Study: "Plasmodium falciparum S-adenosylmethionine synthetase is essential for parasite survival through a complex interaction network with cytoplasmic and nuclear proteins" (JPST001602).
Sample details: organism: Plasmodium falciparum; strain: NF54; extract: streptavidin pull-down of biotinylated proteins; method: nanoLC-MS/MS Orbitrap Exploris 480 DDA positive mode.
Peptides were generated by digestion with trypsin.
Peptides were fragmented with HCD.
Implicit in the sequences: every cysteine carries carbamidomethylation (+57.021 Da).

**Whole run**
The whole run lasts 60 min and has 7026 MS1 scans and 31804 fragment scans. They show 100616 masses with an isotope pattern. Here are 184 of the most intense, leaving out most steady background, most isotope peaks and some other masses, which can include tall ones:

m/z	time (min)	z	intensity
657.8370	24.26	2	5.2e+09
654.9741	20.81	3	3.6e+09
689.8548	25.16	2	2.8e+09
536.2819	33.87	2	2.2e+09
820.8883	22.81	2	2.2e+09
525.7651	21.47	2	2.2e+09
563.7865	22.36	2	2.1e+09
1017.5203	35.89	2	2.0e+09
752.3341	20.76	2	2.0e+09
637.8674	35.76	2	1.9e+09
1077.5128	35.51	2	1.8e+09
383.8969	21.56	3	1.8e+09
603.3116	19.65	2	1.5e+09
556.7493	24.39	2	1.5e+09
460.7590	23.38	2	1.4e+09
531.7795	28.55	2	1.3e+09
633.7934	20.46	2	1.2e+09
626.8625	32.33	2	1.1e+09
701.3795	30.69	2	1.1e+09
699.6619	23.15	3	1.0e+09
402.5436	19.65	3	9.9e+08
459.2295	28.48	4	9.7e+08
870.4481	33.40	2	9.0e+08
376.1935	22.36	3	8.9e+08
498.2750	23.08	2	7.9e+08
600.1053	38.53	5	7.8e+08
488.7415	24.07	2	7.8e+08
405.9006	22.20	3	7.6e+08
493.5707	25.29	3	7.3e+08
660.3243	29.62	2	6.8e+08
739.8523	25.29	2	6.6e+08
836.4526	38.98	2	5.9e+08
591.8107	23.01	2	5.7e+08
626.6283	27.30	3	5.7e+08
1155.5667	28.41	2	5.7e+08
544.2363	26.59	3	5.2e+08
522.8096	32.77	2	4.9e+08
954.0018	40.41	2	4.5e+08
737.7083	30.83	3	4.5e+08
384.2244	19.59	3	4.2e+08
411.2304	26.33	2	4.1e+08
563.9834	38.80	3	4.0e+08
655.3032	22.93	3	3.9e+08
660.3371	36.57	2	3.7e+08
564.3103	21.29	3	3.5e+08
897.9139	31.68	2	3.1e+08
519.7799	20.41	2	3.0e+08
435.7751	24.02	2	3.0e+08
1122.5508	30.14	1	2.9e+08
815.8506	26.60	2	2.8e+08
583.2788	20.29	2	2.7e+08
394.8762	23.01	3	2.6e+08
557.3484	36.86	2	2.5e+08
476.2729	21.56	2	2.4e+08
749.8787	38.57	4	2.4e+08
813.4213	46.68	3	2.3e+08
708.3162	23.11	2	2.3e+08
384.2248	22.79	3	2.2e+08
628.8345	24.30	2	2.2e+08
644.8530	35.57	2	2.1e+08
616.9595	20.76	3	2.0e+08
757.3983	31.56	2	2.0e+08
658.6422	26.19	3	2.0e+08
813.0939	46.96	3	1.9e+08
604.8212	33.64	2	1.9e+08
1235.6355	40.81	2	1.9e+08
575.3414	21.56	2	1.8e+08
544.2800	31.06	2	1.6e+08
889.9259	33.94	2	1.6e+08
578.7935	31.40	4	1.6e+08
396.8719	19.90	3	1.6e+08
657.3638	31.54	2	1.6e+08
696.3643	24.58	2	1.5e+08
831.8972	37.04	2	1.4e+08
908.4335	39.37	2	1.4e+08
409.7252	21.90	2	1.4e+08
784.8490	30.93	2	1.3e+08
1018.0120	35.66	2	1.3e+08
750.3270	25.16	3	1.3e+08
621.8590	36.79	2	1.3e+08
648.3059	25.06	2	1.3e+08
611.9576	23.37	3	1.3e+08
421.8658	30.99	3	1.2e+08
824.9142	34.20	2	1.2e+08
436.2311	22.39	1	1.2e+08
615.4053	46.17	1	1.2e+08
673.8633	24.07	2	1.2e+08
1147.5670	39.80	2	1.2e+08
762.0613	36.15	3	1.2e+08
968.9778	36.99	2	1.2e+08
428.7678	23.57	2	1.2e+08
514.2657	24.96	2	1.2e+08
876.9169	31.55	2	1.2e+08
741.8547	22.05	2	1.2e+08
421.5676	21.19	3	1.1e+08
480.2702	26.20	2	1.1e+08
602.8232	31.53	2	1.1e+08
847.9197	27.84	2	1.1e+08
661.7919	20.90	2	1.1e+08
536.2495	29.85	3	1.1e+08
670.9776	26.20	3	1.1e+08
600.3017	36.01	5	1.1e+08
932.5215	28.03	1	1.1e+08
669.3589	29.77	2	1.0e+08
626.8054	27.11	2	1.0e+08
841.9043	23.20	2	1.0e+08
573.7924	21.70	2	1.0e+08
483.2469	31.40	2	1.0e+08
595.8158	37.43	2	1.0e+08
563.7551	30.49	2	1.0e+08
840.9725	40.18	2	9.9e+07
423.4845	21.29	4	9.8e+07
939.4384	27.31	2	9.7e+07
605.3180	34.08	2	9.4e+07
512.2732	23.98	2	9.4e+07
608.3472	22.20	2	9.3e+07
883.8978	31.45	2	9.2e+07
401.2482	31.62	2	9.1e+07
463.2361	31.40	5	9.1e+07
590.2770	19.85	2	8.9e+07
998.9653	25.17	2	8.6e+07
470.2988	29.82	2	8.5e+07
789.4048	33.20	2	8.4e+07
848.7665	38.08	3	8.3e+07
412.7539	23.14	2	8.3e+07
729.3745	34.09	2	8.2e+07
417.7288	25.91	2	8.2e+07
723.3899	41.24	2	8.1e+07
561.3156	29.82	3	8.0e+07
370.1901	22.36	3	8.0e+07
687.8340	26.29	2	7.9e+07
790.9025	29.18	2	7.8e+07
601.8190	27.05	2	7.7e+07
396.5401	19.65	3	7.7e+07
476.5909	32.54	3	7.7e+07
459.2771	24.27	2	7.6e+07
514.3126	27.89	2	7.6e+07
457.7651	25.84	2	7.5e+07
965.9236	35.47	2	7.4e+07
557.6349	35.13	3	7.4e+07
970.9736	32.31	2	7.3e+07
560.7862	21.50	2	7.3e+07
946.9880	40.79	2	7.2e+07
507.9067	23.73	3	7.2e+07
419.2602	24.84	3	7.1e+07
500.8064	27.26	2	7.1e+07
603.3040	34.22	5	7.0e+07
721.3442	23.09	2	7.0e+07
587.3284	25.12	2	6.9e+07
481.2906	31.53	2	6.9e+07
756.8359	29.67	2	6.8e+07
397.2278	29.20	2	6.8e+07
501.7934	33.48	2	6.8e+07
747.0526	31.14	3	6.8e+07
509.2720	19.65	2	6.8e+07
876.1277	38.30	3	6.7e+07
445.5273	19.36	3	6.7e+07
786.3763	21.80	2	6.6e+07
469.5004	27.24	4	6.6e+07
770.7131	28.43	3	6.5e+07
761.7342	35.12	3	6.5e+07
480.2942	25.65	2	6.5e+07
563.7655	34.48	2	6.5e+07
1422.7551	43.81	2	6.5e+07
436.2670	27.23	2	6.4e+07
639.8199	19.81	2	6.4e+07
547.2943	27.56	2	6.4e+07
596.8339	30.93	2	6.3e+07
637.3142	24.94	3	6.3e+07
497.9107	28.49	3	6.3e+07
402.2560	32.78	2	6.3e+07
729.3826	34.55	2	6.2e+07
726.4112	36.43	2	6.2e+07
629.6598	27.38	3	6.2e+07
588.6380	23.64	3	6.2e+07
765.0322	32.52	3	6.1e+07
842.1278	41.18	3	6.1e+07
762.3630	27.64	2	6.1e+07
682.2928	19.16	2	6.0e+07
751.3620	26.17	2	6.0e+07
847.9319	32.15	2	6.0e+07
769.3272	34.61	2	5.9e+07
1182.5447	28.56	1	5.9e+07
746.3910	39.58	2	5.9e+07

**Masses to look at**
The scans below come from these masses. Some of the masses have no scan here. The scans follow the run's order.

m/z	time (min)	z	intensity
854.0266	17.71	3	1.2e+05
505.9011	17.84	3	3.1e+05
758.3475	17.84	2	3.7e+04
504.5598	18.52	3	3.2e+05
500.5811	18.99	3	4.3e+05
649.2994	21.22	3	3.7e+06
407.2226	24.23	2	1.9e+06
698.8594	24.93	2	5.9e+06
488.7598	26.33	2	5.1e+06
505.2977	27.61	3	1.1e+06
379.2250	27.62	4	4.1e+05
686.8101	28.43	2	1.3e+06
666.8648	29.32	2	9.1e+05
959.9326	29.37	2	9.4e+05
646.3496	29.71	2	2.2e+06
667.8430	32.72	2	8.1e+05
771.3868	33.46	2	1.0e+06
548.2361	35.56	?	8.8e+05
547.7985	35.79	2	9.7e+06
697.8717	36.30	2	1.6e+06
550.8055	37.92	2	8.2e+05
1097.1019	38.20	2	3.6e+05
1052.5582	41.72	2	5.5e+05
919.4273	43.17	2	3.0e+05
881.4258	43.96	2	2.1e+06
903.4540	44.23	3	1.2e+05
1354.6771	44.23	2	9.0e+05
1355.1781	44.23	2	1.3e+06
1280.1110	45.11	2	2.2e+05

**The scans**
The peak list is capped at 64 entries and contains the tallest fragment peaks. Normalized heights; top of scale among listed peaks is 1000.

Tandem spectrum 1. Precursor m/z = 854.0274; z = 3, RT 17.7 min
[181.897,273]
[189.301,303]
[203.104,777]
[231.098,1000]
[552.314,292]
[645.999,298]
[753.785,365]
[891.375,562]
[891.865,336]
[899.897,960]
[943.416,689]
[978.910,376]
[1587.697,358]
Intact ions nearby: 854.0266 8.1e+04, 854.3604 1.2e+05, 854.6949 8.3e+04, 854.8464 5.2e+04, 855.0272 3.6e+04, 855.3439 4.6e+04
Ion assignments: 899.897: y15^2, 943.416: y16^2, 231.098: b2, 891.375: y15-NH3^2, 203.104: a2
Match: TEENNSSPDNNNHNENNNDFIK, 0.60; or other, 0.40

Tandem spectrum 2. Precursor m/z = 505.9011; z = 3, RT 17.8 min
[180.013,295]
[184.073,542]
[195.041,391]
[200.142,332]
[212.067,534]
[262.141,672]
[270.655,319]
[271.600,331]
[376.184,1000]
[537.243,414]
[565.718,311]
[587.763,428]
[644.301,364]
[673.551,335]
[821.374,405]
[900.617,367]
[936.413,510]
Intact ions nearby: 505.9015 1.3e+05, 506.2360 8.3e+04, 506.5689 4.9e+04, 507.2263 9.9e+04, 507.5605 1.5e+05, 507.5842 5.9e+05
Ion assignments: 262.141: y2, 376.184: y3, 936.413: y8, 537.243: y9^2, 587.763: y10^2, 644.301: y11^2, 212.067: b2-NH3
Match: NNITHDSNIMNDK, 0.99

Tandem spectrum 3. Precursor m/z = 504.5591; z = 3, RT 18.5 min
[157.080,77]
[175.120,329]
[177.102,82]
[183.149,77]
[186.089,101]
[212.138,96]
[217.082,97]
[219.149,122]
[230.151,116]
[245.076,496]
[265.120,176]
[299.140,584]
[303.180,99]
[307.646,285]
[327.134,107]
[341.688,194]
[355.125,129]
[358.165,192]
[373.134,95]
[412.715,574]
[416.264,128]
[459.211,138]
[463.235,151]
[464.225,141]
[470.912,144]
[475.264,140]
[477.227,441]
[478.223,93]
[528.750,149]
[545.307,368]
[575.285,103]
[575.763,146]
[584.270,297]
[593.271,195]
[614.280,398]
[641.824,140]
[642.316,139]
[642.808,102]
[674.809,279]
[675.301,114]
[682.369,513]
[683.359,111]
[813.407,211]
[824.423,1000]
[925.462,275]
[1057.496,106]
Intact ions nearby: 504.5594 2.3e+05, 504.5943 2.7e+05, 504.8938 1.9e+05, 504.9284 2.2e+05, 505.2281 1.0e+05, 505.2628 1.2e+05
Ion assignments: 175.120: y1, 303.180: y2, 416.264: y3, 545.307: y4, 682.369: y5, 341.688: y5^2, 813.407: y6, 464.225: y7^2, 528.750: y8^2, 593.271: y9^2, 674.809: y10^2, 327.134: b2, 584.270: y9-H2O^2, 299.140: a2, 355.125: int(EEN-H2O), 373.134: int(EEN)
Match: YYEENMHEIQR, 0.99

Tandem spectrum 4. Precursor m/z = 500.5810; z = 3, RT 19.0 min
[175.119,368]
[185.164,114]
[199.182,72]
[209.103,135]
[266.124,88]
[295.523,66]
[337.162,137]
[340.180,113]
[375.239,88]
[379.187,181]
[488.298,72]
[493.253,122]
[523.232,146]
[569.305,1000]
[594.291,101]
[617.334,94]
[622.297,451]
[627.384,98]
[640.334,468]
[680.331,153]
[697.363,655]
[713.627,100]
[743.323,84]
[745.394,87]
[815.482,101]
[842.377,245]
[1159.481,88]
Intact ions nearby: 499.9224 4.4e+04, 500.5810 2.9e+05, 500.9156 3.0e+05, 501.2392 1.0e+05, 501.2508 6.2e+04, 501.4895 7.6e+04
Ion assignments: no ion series assigned
Match: no reliable match

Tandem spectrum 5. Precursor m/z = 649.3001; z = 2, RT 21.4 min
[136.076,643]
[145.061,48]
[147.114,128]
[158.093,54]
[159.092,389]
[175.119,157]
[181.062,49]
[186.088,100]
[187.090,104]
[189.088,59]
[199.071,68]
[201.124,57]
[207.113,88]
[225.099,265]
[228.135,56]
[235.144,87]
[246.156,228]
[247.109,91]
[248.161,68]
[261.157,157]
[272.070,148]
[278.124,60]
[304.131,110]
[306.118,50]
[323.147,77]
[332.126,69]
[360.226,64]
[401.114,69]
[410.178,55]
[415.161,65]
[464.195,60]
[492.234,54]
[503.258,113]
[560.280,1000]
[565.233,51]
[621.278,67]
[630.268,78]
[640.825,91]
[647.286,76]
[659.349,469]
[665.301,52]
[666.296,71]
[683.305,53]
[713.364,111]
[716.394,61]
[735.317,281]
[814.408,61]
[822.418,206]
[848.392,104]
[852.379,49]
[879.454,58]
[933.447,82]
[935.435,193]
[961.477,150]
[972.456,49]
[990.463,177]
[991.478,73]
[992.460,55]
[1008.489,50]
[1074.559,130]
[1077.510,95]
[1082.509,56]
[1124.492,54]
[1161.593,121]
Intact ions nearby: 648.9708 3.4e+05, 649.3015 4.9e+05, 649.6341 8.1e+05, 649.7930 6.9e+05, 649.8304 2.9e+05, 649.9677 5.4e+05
Ion assignments: no ion series assigned
Match: not identified

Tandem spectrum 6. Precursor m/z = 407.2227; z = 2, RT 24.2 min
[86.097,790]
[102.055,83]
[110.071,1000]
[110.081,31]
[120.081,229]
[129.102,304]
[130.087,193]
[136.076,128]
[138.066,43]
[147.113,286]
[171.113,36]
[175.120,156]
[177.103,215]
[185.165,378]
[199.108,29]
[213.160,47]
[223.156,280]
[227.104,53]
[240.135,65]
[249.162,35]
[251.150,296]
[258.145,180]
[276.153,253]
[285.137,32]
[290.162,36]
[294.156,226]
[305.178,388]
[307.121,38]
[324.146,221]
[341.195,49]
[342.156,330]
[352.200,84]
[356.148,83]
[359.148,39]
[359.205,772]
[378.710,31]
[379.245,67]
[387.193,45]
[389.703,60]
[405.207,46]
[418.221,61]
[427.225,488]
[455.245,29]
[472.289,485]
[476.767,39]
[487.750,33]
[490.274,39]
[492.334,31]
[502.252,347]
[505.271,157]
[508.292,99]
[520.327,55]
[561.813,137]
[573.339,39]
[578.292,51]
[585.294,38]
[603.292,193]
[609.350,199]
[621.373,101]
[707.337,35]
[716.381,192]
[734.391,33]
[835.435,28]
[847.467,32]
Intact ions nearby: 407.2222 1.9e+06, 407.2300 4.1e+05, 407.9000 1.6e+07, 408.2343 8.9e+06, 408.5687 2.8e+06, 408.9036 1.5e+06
Ion assignments: no ion series assigned
Match: unassigned

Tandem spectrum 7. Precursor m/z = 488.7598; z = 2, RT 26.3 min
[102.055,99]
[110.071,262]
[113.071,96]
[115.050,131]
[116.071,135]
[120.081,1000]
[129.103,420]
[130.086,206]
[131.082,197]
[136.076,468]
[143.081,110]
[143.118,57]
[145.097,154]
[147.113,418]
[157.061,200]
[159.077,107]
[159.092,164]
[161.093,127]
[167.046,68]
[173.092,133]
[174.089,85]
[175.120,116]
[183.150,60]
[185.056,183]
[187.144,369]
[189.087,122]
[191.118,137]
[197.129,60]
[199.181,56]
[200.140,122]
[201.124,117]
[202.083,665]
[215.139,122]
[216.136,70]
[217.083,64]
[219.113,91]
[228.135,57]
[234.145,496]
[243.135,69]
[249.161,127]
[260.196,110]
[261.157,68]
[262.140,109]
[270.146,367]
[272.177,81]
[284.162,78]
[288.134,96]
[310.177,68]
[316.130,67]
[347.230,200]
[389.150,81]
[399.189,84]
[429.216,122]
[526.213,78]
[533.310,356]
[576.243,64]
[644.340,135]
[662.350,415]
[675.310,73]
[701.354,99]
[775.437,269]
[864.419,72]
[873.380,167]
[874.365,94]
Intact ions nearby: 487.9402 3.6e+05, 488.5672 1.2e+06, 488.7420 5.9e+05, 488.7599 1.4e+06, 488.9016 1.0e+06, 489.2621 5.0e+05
Ion assignments: 147.113: y1, 234.145: y2, 347.230: y3, 533.310: y4, 662.350: y5, 775.437: y6, 202.083: b2, 129.103: y1-H2O, 130.086: y1-NH3, 216.136: y2-H2O, 644.340: y5-H2O, 185.056: b2-NH3, 174.089: a2, 429.216: int(IEW), 102.055: E immonium, 159.092: W immonium
Match: SNIEWLSK, 0.99

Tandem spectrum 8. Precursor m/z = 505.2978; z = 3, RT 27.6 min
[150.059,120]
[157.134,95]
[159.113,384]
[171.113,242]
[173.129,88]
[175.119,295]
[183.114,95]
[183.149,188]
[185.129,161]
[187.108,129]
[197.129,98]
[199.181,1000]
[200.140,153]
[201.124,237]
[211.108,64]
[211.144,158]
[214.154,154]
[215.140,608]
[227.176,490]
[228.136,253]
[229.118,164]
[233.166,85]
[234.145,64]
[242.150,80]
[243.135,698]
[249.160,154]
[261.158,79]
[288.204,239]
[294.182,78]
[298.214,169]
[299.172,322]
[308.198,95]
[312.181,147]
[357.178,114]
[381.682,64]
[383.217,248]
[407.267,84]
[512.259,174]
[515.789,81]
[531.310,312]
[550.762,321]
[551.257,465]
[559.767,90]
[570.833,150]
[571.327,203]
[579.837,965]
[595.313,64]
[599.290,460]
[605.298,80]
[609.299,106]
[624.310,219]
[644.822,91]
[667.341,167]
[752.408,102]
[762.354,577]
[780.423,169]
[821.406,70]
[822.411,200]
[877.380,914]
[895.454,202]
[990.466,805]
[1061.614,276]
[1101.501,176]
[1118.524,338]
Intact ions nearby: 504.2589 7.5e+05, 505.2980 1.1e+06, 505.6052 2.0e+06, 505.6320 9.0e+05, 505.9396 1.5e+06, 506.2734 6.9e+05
Ion assignments: 624.310: y5, 752.408: y6, 1061.614: y9, 531.310: y9^2, 579.837: y10^2, 243.135: b2, 570.833: y10-H2O^2, 571.327: y10-NH3^2, 215.140: a2, 308.198: int(IPP), 407.267: int(PPLV)
Match: IEIPPLVKPENHK, 0.90
Looks chimeric with: ILAVQLDYSEAHR (3+), giving 175.119: y1, 227.176: b2, 298.214: b3, 312.181: y2, 383.217: y3, 512.259: y4, 599.290: y5, 762.354: y6, 877.380: y7, 990.466: y8, 1118.524: y9

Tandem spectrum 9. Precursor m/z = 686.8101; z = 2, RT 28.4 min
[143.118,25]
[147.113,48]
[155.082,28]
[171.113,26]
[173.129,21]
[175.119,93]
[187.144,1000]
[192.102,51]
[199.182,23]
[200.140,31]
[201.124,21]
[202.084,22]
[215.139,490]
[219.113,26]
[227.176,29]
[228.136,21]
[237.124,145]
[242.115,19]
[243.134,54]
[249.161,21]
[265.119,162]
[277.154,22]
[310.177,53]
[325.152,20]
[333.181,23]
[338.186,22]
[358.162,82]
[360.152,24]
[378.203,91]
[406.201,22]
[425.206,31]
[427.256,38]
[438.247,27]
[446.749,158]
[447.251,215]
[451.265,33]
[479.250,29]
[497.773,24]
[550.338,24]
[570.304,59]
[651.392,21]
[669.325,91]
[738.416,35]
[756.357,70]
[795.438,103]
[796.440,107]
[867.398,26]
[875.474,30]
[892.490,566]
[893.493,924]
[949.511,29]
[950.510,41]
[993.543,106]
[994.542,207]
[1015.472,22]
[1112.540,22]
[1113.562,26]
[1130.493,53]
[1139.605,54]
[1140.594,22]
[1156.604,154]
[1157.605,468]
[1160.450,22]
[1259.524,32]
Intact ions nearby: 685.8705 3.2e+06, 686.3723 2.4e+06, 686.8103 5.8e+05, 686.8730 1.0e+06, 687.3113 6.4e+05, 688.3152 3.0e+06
Ion assignments: 147.113: y1, 310.177: y2, 425.206: y3, 669.325: y5, 756.357: y6, 1130.493: y9, 1259.524: y10, 243.134: b2, 358.162: b3, 867.398: y7-NH3, 215.139: a2
Match: LEDMQSPFDYK, 0.99

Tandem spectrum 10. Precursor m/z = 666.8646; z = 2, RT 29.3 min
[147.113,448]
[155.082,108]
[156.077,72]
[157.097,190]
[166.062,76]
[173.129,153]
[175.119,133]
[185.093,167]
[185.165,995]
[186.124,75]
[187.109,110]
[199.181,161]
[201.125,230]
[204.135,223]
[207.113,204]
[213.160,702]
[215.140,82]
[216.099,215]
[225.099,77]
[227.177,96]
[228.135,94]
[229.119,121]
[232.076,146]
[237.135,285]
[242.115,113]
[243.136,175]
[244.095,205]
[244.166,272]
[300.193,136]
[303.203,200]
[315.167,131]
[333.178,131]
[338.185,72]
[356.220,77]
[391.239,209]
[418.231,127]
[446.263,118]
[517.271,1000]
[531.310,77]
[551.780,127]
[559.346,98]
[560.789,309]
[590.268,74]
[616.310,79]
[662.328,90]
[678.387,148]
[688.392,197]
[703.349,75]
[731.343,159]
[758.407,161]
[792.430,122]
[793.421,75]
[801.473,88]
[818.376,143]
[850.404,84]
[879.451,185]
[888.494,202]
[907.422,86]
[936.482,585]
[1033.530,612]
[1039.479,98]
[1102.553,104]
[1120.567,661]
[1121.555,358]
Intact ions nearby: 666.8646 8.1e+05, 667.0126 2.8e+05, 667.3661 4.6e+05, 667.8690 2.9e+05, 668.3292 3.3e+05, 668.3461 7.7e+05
Ion assignments: 147.113: y1, 303.203: y3, 418.231: y4, 531.310: y5, 678.387: y6, 792.430: y7, 879.451: y8, 936.482: y9, 1033.530: y10, 517.271: y10^2, 1120.567: y11, 560.789: y11^2, 213.160: b2, 300.193: b3, 1102.553: y11-H2O, 551.780: y11-H2O^2, 185.165: a2, 155.082: int(PG), 157.097: int(GV), 185.093: int(SP), 187.109: int(VS), 201.125: int(ID-CO), 229.119: int(ID), 242.115: int(SPG), 616.310: int(PGSNFI)
Match: IVSPGSNFIDGVK, 0.98

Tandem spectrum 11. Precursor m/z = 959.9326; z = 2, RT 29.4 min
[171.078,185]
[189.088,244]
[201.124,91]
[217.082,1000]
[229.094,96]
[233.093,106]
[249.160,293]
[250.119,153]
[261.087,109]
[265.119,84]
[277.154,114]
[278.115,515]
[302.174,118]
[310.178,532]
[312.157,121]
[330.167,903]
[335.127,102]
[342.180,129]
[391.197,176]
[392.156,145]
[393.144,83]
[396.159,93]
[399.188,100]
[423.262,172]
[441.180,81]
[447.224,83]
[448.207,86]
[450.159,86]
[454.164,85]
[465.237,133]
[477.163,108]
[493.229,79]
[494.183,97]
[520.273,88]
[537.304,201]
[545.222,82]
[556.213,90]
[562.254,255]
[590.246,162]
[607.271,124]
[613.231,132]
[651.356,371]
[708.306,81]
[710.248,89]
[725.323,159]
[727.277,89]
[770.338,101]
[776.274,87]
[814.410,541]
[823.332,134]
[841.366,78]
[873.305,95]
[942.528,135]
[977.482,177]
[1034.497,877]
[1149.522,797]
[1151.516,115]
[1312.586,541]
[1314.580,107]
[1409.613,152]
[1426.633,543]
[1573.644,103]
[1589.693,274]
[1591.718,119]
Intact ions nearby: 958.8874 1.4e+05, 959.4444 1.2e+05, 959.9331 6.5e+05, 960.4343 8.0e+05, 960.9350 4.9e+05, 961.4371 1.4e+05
Ion assignments: 310.178: y2, 423.262: y3, 537.304: y4, 814.410: y6, 977.482: y7, 1034.497: y8, 1149.522: y9, 1312.586: y10, 1426.633: y11, 1589.693: y12, 217.082: b2, 330.167: b3, 493.229: b4, 607.271: b5, 770.338: b6, 520.273: y4-NH3, 1409.613: y11-NH3, 312.157: b3-H2O, 590.246: b5-NH3, 189.088: a2, 302.174: a3, 465.237: a4, 229.094: int(NN), 249.160: int(IY-CO), 250.119: int(YN-CO), 277.154: int(IY), 278.115: int(YN), 342.180: int(NNI), 391.197: int(IYN), 392.156: int(YNN), 393.144: int(NYD), 441.180: int(YNY), 450.159: int(NYDG)
Match: TDIYNYDGYYNNIYK, 0.99

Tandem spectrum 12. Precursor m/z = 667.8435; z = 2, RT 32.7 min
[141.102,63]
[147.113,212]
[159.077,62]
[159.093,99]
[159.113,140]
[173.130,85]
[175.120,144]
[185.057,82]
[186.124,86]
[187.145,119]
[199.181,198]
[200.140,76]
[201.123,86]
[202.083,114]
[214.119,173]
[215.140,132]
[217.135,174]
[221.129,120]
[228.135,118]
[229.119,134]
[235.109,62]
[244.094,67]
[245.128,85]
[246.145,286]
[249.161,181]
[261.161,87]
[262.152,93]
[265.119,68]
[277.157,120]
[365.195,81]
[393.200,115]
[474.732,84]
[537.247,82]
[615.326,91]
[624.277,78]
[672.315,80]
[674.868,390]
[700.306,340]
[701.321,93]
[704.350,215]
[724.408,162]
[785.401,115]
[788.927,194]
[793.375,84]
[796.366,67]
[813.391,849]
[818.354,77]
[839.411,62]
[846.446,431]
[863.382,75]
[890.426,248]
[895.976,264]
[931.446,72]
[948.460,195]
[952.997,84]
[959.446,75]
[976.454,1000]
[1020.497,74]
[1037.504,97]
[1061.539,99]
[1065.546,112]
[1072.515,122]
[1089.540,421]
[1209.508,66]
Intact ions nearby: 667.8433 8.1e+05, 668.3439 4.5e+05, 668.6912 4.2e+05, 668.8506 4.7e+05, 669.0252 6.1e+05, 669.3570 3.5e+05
Ion assignments: 246.145: y2, 228.135: b2, 365.195: b3, 537.247: b5, 700.306: b6, 813.391: b7, 976.454: b8, 1089.540: b9, 229.119: y2-NH3, 796.366: b7-NH3, 1072.515: b9-NH3, 200.140: a2, 672.315: a6, 785.401: a7, 948.460: a8, 1061.539: a9
Match: NIHGDYIYLIN, 0.99

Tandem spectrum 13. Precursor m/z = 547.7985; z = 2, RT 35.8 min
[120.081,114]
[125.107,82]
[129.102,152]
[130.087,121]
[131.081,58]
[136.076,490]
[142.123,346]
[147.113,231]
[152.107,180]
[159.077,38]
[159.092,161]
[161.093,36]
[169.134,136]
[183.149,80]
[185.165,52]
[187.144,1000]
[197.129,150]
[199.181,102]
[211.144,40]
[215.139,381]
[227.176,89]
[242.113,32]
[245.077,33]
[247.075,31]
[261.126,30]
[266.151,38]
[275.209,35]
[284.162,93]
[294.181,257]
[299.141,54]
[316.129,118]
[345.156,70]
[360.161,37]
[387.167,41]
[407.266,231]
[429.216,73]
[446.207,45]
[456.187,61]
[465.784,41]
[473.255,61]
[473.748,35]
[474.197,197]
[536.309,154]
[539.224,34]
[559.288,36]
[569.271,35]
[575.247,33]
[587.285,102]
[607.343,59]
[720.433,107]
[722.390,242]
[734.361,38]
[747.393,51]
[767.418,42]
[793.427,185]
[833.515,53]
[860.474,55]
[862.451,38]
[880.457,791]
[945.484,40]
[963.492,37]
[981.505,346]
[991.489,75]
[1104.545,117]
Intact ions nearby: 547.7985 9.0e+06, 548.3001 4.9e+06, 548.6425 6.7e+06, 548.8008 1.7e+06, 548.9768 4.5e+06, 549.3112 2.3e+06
Ion assignments: 147.113: y1, 294.181: y2, 407.266: y3, 536.309: y4, 722.390: y5, 793.427: y6, 880.457: y7, 981.505: y8, 215.139: b2, 559.288: b5, 129.102: y1-H2O, 130.087: y1-NH3, 862.451: y7-H2O, 963.492: y8-H2O, 197.129: b2-H2O, 284.162: b3-H2O, 187.144: a2, 131.081: int(SA-CO), 159.077: int(SA), 316.129: int(WE), 345.156: int(SAW), 387.167: int(AWE), 429.216: int(WEL), 446.207: int(TSAW), 474.197: int(SAWE), 120.081: F immonium, 159.092: W immonium
Match: LTSAWELFK, 0.99

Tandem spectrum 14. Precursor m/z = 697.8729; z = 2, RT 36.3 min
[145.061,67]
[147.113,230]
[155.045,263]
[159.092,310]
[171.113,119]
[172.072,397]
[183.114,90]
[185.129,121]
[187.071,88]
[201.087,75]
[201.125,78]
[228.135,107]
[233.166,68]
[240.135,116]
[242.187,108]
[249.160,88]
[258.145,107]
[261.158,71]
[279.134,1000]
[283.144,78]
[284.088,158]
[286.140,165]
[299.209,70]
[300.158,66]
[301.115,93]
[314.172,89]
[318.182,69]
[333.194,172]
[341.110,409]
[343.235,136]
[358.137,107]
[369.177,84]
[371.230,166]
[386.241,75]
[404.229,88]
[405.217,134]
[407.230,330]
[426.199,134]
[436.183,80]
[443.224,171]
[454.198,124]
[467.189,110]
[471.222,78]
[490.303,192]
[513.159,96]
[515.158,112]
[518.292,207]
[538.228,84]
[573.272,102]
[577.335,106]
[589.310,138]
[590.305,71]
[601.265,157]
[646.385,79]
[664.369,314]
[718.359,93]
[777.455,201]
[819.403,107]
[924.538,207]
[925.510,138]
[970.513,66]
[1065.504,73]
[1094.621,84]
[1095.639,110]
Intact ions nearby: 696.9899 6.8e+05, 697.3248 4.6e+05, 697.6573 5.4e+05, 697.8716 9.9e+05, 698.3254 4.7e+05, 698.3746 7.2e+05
Ion assignments: 279.134: y2, 407.230: y3, 577.335: y5, 664.369: y6, 777.455: y7, 1094.621: y10, 172.072: b2, 301.115: b3, 358.137: b4, 471.222: b5, 155.045: b2-NH3, 284.088: b3-NH3, 341.110: b4-NH3, 454.198: b5-NH3, 601.265: b6-NH3, 443.224: a5, 145.061: int(SG), 171.113: int(GL), 183.114: int(LS-H2O), 187.071: int(EG), 201.125: int(LS), 233.166: int(LF-CO), 240.135: int(LSG-H2O), 242.187: int(LK), 258.145: int(LSG), 261.158: int(LF), 299.209: int(GLK), 300.158: int(EGL), 318.182: int(GLF), 371.230: int(LSGL), 386.241: int(SGLK), 405.217: int(FLSG)
Match: GNEGLFLSGLKPY, 0.99

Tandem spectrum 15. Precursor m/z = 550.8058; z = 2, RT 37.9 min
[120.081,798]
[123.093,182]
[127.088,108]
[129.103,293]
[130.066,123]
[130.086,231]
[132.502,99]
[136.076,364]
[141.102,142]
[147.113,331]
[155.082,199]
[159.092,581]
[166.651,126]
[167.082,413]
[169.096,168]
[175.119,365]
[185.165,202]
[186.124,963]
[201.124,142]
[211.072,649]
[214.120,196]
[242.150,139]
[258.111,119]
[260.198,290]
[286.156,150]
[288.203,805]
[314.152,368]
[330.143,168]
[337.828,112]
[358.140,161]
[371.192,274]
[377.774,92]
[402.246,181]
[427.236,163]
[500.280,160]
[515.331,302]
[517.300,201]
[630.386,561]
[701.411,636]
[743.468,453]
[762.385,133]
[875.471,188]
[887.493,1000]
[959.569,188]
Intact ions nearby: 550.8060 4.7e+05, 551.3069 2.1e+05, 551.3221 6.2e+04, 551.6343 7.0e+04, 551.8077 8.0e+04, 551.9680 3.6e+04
Ion assignments: 175.119: y1, 402.246: y3, 515.331: y4, 701.411: y5, 887.493: y6, 214.120: b2, 186.124: a2, 159.092: W immonium
Match: NVWWILNR, 0.98

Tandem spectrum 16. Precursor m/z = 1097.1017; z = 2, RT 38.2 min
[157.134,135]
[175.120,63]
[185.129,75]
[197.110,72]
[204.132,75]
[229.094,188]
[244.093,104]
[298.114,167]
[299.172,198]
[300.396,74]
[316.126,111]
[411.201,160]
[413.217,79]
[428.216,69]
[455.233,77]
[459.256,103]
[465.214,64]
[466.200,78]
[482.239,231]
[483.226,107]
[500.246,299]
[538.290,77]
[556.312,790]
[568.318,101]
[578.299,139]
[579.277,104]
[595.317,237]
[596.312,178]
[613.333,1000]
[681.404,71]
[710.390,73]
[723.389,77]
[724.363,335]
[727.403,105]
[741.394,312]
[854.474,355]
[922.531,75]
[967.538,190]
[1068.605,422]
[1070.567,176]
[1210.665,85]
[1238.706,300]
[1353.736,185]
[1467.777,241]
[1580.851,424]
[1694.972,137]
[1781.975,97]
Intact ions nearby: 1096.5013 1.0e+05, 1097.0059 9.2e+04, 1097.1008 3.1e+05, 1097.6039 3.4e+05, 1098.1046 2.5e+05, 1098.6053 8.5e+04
Ion assignments: 204.132: y2, 459.256: y5, 556.312: y6, 741.394: y8, 854.474: y9, 967.538: y10, 1068.605: y11, 1238.706: y13, 1353.736: y14, 1467.777: y15, 185.129: b2, 299.172: b3, 413.217: b4, 500.246: b5, 613.333: b6, 1580.851: b15, 538.290: y6-H2O, 723.389: y8-H2O, 724.363: y8-NH3, 482.239: b5-H2O, 483.226: b5-NH3, 595.317: b6-H2O, 596.312: b6-NH3, 157.134: a2, 229.094: int(NN), 298.114: int(NNS-H2O), 316.126: int(NNS)
Match: AINNSILNDGITLIQGPPGTGK, 0.99

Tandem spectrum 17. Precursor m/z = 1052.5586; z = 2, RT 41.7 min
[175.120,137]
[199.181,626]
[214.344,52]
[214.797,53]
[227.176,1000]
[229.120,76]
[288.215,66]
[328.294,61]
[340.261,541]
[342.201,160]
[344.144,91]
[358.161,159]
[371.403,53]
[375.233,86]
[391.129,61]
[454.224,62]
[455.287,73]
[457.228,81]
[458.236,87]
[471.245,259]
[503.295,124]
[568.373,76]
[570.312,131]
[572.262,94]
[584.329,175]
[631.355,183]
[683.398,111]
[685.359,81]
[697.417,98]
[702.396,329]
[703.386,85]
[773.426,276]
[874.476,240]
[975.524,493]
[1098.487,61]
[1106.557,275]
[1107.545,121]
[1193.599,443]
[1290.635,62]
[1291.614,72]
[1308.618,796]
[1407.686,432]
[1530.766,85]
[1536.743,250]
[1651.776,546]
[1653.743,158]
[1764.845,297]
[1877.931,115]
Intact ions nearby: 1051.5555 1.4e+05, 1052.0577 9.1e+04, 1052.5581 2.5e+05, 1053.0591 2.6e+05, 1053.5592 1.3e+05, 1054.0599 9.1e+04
Ion assignments: 175.120: y1, 375.233: y3, 503.295: y4, 631.355: y5, 702.396: y6, 773.426: y7, 874.476: y8, 975.524: y9, 1106.557: y10, 1193.599: y11, 1308.618: y12, 1407.686: y13, 1536.743: y14, 1651.776: y15, 1764.845: y16, 1877.931: y17, 227.176: b2, 340.261: b3, 568.373: b5, 697.417: b6, 685.359: y6-NH3, 1291.614: y12-NH3, 199.181: a2, 229.120: int(LD), 342.201: int(ILD), 344.144: int(DEV), 358.161: int(LDE), 455.287: int(IILD), 457.228: int(LDEV), 471.245: int(ILDE)
Match: IIILDEVDSMTTAAQQSLR, 0.99

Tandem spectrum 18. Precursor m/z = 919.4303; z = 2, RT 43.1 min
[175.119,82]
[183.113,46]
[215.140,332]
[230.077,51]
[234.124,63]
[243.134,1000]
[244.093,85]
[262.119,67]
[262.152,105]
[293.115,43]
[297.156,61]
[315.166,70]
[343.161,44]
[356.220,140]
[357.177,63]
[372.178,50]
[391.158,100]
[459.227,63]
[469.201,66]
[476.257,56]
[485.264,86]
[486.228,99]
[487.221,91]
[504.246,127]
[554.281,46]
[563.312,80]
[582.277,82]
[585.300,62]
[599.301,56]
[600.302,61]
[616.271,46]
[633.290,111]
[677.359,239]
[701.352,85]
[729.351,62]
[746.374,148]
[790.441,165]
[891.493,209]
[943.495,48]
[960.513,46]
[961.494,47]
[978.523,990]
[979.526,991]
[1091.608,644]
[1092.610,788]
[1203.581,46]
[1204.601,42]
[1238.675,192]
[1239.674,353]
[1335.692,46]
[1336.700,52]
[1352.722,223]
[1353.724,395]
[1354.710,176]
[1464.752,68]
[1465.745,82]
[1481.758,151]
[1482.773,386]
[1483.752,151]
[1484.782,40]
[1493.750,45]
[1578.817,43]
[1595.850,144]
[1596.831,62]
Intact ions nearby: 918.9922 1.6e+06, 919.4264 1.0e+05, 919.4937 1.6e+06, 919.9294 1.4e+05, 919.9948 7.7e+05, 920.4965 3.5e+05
Ion assignments: 585.300: y5, 1203.581: y10, 230.077: b3, 343.161: b4, 315.166: a4
Match: GDGLYEGFDWLTTHLN, 0.45; or other, 0.55

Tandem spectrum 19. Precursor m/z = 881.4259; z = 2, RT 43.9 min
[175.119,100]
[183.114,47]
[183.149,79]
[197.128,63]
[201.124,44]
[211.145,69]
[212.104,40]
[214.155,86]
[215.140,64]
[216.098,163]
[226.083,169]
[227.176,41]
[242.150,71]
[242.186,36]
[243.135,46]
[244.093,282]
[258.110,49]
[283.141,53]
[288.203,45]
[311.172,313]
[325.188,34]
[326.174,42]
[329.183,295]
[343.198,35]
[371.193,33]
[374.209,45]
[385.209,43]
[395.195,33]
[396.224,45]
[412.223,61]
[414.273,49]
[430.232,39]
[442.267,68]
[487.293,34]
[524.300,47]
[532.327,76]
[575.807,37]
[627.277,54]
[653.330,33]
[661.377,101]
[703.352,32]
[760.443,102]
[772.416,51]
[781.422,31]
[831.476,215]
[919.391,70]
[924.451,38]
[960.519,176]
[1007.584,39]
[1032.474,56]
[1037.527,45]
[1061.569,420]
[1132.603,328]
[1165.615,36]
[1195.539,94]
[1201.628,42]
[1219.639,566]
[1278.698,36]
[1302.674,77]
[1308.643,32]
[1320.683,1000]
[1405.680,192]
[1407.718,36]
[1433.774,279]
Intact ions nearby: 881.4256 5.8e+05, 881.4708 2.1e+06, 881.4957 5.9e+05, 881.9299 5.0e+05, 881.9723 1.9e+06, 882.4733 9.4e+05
Ion assignments: 627.277: y5, 919.391: y7, 1032.474: y8, 1195.539: y9, 1405.680: y11, 244.093: b2, 226.083: b2-H2O, 216.098: a2, 329.183: a3, 325.188: int(NIP), 374.209: int(PLY), 487.293: int(IPLY)
Match: ENIPLYLYESFMDK, 0.99
Looks chimeric with: LSQITSATEAVEMILR (2+), giving 175.119: y1, 201.124: b2, 288.203: y2, 442.267: b4, 532.327: y4, 661.377: y5, 760.443: y6, 831.476: y7, 960.519: y8, 1061.569: y9, 1132.603: y10, 1219.639: y11, 1320.683: y12, 1433.774: y13

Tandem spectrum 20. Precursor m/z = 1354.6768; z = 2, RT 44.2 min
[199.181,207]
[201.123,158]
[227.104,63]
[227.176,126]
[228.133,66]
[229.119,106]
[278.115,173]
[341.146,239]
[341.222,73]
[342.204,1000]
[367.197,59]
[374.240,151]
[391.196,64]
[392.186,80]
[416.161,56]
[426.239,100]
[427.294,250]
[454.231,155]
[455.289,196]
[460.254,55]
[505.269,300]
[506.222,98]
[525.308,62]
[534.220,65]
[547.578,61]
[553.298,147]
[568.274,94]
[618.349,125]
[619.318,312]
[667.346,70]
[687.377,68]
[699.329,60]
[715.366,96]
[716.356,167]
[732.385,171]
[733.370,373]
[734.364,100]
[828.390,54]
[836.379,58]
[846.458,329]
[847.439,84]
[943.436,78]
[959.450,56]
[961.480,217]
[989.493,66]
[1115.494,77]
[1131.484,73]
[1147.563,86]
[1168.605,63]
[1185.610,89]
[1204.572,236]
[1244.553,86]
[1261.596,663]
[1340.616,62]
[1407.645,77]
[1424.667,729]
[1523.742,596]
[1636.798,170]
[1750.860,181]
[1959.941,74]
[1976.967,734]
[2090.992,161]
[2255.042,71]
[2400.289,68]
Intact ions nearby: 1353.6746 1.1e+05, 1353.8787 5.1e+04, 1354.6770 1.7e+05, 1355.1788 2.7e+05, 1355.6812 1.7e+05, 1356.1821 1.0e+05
Ion assignments: 374.240: y3, 619.318: y5, 733.370: y6, 846.458: y7, 961.480: y8, 1147.563: y9, 1204.572: y10, 1261.596: y11, 1424.667: y12, 1523.742: y13, 1636.798: y14, 1750.860: y15, 1976.967: y17, 2090.992: y18, 227.176: b2, 342.204: b3, 455.289: b4, 618.349: b5, 732.385: b6, 1185.610: b10, 1244.553: y11-NH3, 1407.645: y12-NH3, 1959.941: y17-NH3, 715.366: b6-NH3, 1168.605: b10-NH3, 199.181: a2, 427.294: a4, 201.123: int(ID-CO), 227.104: int(PE), 228.133: int(NI), 229.119: int(ID), 278.115: int(YN), 341.146: int(NPE), 391.196: int(IYN), 416.161: int(GGWD), 454.231: int(PENI), 505.269: int(IDIY), 506.222: int(DIYN), 553.298: int(PENIV)
Match: LIDIYNPENIVYGGWDINNMNLK, 0.99

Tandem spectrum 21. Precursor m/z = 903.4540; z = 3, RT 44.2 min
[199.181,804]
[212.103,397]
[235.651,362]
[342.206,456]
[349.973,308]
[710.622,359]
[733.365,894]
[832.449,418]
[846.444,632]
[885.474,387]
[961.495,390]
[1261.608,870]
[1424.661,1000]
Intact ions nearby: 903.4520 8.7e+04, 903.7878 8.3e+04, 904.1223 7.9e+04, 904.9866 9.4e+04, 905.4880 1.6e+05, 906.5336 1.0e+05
Same neutral mass as scan 20, at another charge and at about the same time. The peaks in common include scan 20's b3, y6, y7, y8, y11 and y12.
Ion assignments: 733.365: y6, 846.444: y7, 961.495: y8, 1261.608: y11, 1424.661: y12, 342.206: b3, 199.181: a2, 212.103: int(NP)
Match: LIDIYNPENIVYGGWDINNMNLK, 0.90

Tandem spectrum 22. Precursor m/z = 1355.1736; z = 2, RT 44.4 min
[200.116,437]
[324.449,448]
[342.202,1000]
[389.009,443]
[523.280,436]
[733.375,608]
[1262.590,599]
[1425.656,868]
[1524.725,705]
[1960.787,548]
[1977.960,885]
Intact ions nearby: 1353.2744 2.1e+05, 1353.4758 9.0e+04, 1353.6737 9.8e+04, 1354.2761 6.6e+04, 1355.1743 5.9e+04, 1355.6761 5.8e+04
Ion assignments: no ion series assigned
Match: unassigned

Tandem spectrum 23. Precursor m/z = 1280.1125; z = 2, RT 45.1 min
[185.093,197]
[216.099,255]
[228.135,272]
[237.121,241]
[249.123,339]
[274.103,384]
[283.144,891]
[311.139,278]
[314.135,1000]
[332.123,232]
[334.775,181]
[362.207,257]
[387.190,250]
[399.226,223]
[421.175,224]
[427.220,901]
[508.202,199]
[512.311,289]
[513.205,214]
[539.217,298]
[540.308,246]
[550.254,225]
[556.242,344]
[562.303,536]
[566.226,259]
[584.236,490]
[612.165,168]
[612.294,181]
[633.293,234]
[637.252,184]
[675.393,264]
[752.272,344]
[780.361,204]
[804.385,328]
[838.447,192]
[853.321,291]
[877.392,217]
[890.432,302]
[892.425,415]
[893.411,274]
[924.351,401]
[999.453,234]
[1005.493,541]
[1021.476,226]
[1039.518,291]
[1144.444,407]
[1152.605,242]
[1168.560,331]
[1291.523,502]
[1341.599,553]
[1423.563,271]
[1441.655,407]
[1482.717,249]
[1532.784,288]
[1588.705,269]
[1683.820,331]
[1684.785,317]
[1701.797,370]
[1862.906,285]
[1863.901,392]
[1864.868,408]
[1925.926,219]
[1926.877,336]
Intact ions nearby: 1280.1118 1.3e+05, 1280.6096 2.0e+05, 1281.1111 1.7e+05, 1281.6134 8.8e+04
Ion assignments: 237.121: y2, 1532.784: y14, 1862.906: y17, 311.139: b2, 513.205: b4, 584.236: b5, 1588.705: b14, 1701.797: b15, 1864.868: b16, 566.226: b5-H2O, 780.361: b7-H2O, 1683.820: b15-H2O, 1684.785: b15-NH3, 283.144: a2, 556.242: a5, 216.099: int(SGA), 274.103: int(SDA), 387.190: int(SDAI), 421.175: int(FSDA), 1863.901: y17 13C
Match: YFSDAITNDPLDHVLYSNLSGAF, 0.90

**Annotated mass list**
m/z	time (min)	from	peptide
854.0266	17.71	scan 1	TEENNSSPDNNNHNENNNDFIK (uncertain)
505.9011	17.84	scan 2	NNITHDSNIMNDK
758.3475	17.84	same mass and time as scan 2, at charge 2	NNITHDSNIMNDK
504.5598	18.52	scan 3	YYEENMHEIQR
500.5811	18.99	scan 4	not assigned
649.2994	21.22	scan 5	not assigned
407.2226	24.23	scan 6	not assigned
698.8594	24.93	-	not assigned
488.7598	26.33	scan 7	SNIEWLSK
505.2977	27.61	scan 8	IEIPPLVKPENHK
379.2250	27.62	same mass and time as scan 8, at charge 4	IEIPPLVKPENHK
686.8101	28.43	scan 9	LEDMQSPFDYK
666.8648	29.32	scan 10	IVSPGSNFIDGVK
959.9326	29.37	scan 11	TDIYNYDGYYNNIYK
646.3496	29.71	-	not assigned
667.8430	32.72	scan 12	NIHGDYIYLIN
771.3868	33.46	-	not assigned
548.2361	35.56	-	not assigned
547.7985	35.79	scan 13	LTSAWELFK
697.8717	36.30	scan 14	GNEGLFLSGLKPY
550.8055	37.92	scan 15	NVWWILNR
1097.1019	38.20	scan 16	AINNSILNDGITLIQGPPGTGK
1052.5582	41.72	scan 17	IIILDEVDSMTTAAQQSLR
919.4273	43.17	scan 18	GDGLYEGFDWLTTHLN (only a guess)
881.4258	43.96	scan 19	ENIPLYLYESFMDK
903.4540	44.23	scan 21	LIDIYNPENIVYGGWDINNMNLK
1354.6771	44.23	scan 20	LIDIYNPENIVYGGWDINNMNLK
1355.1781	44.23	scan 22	not assigned
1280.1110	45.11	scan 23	YFSDAITNDPLDHVLYSNLSGAF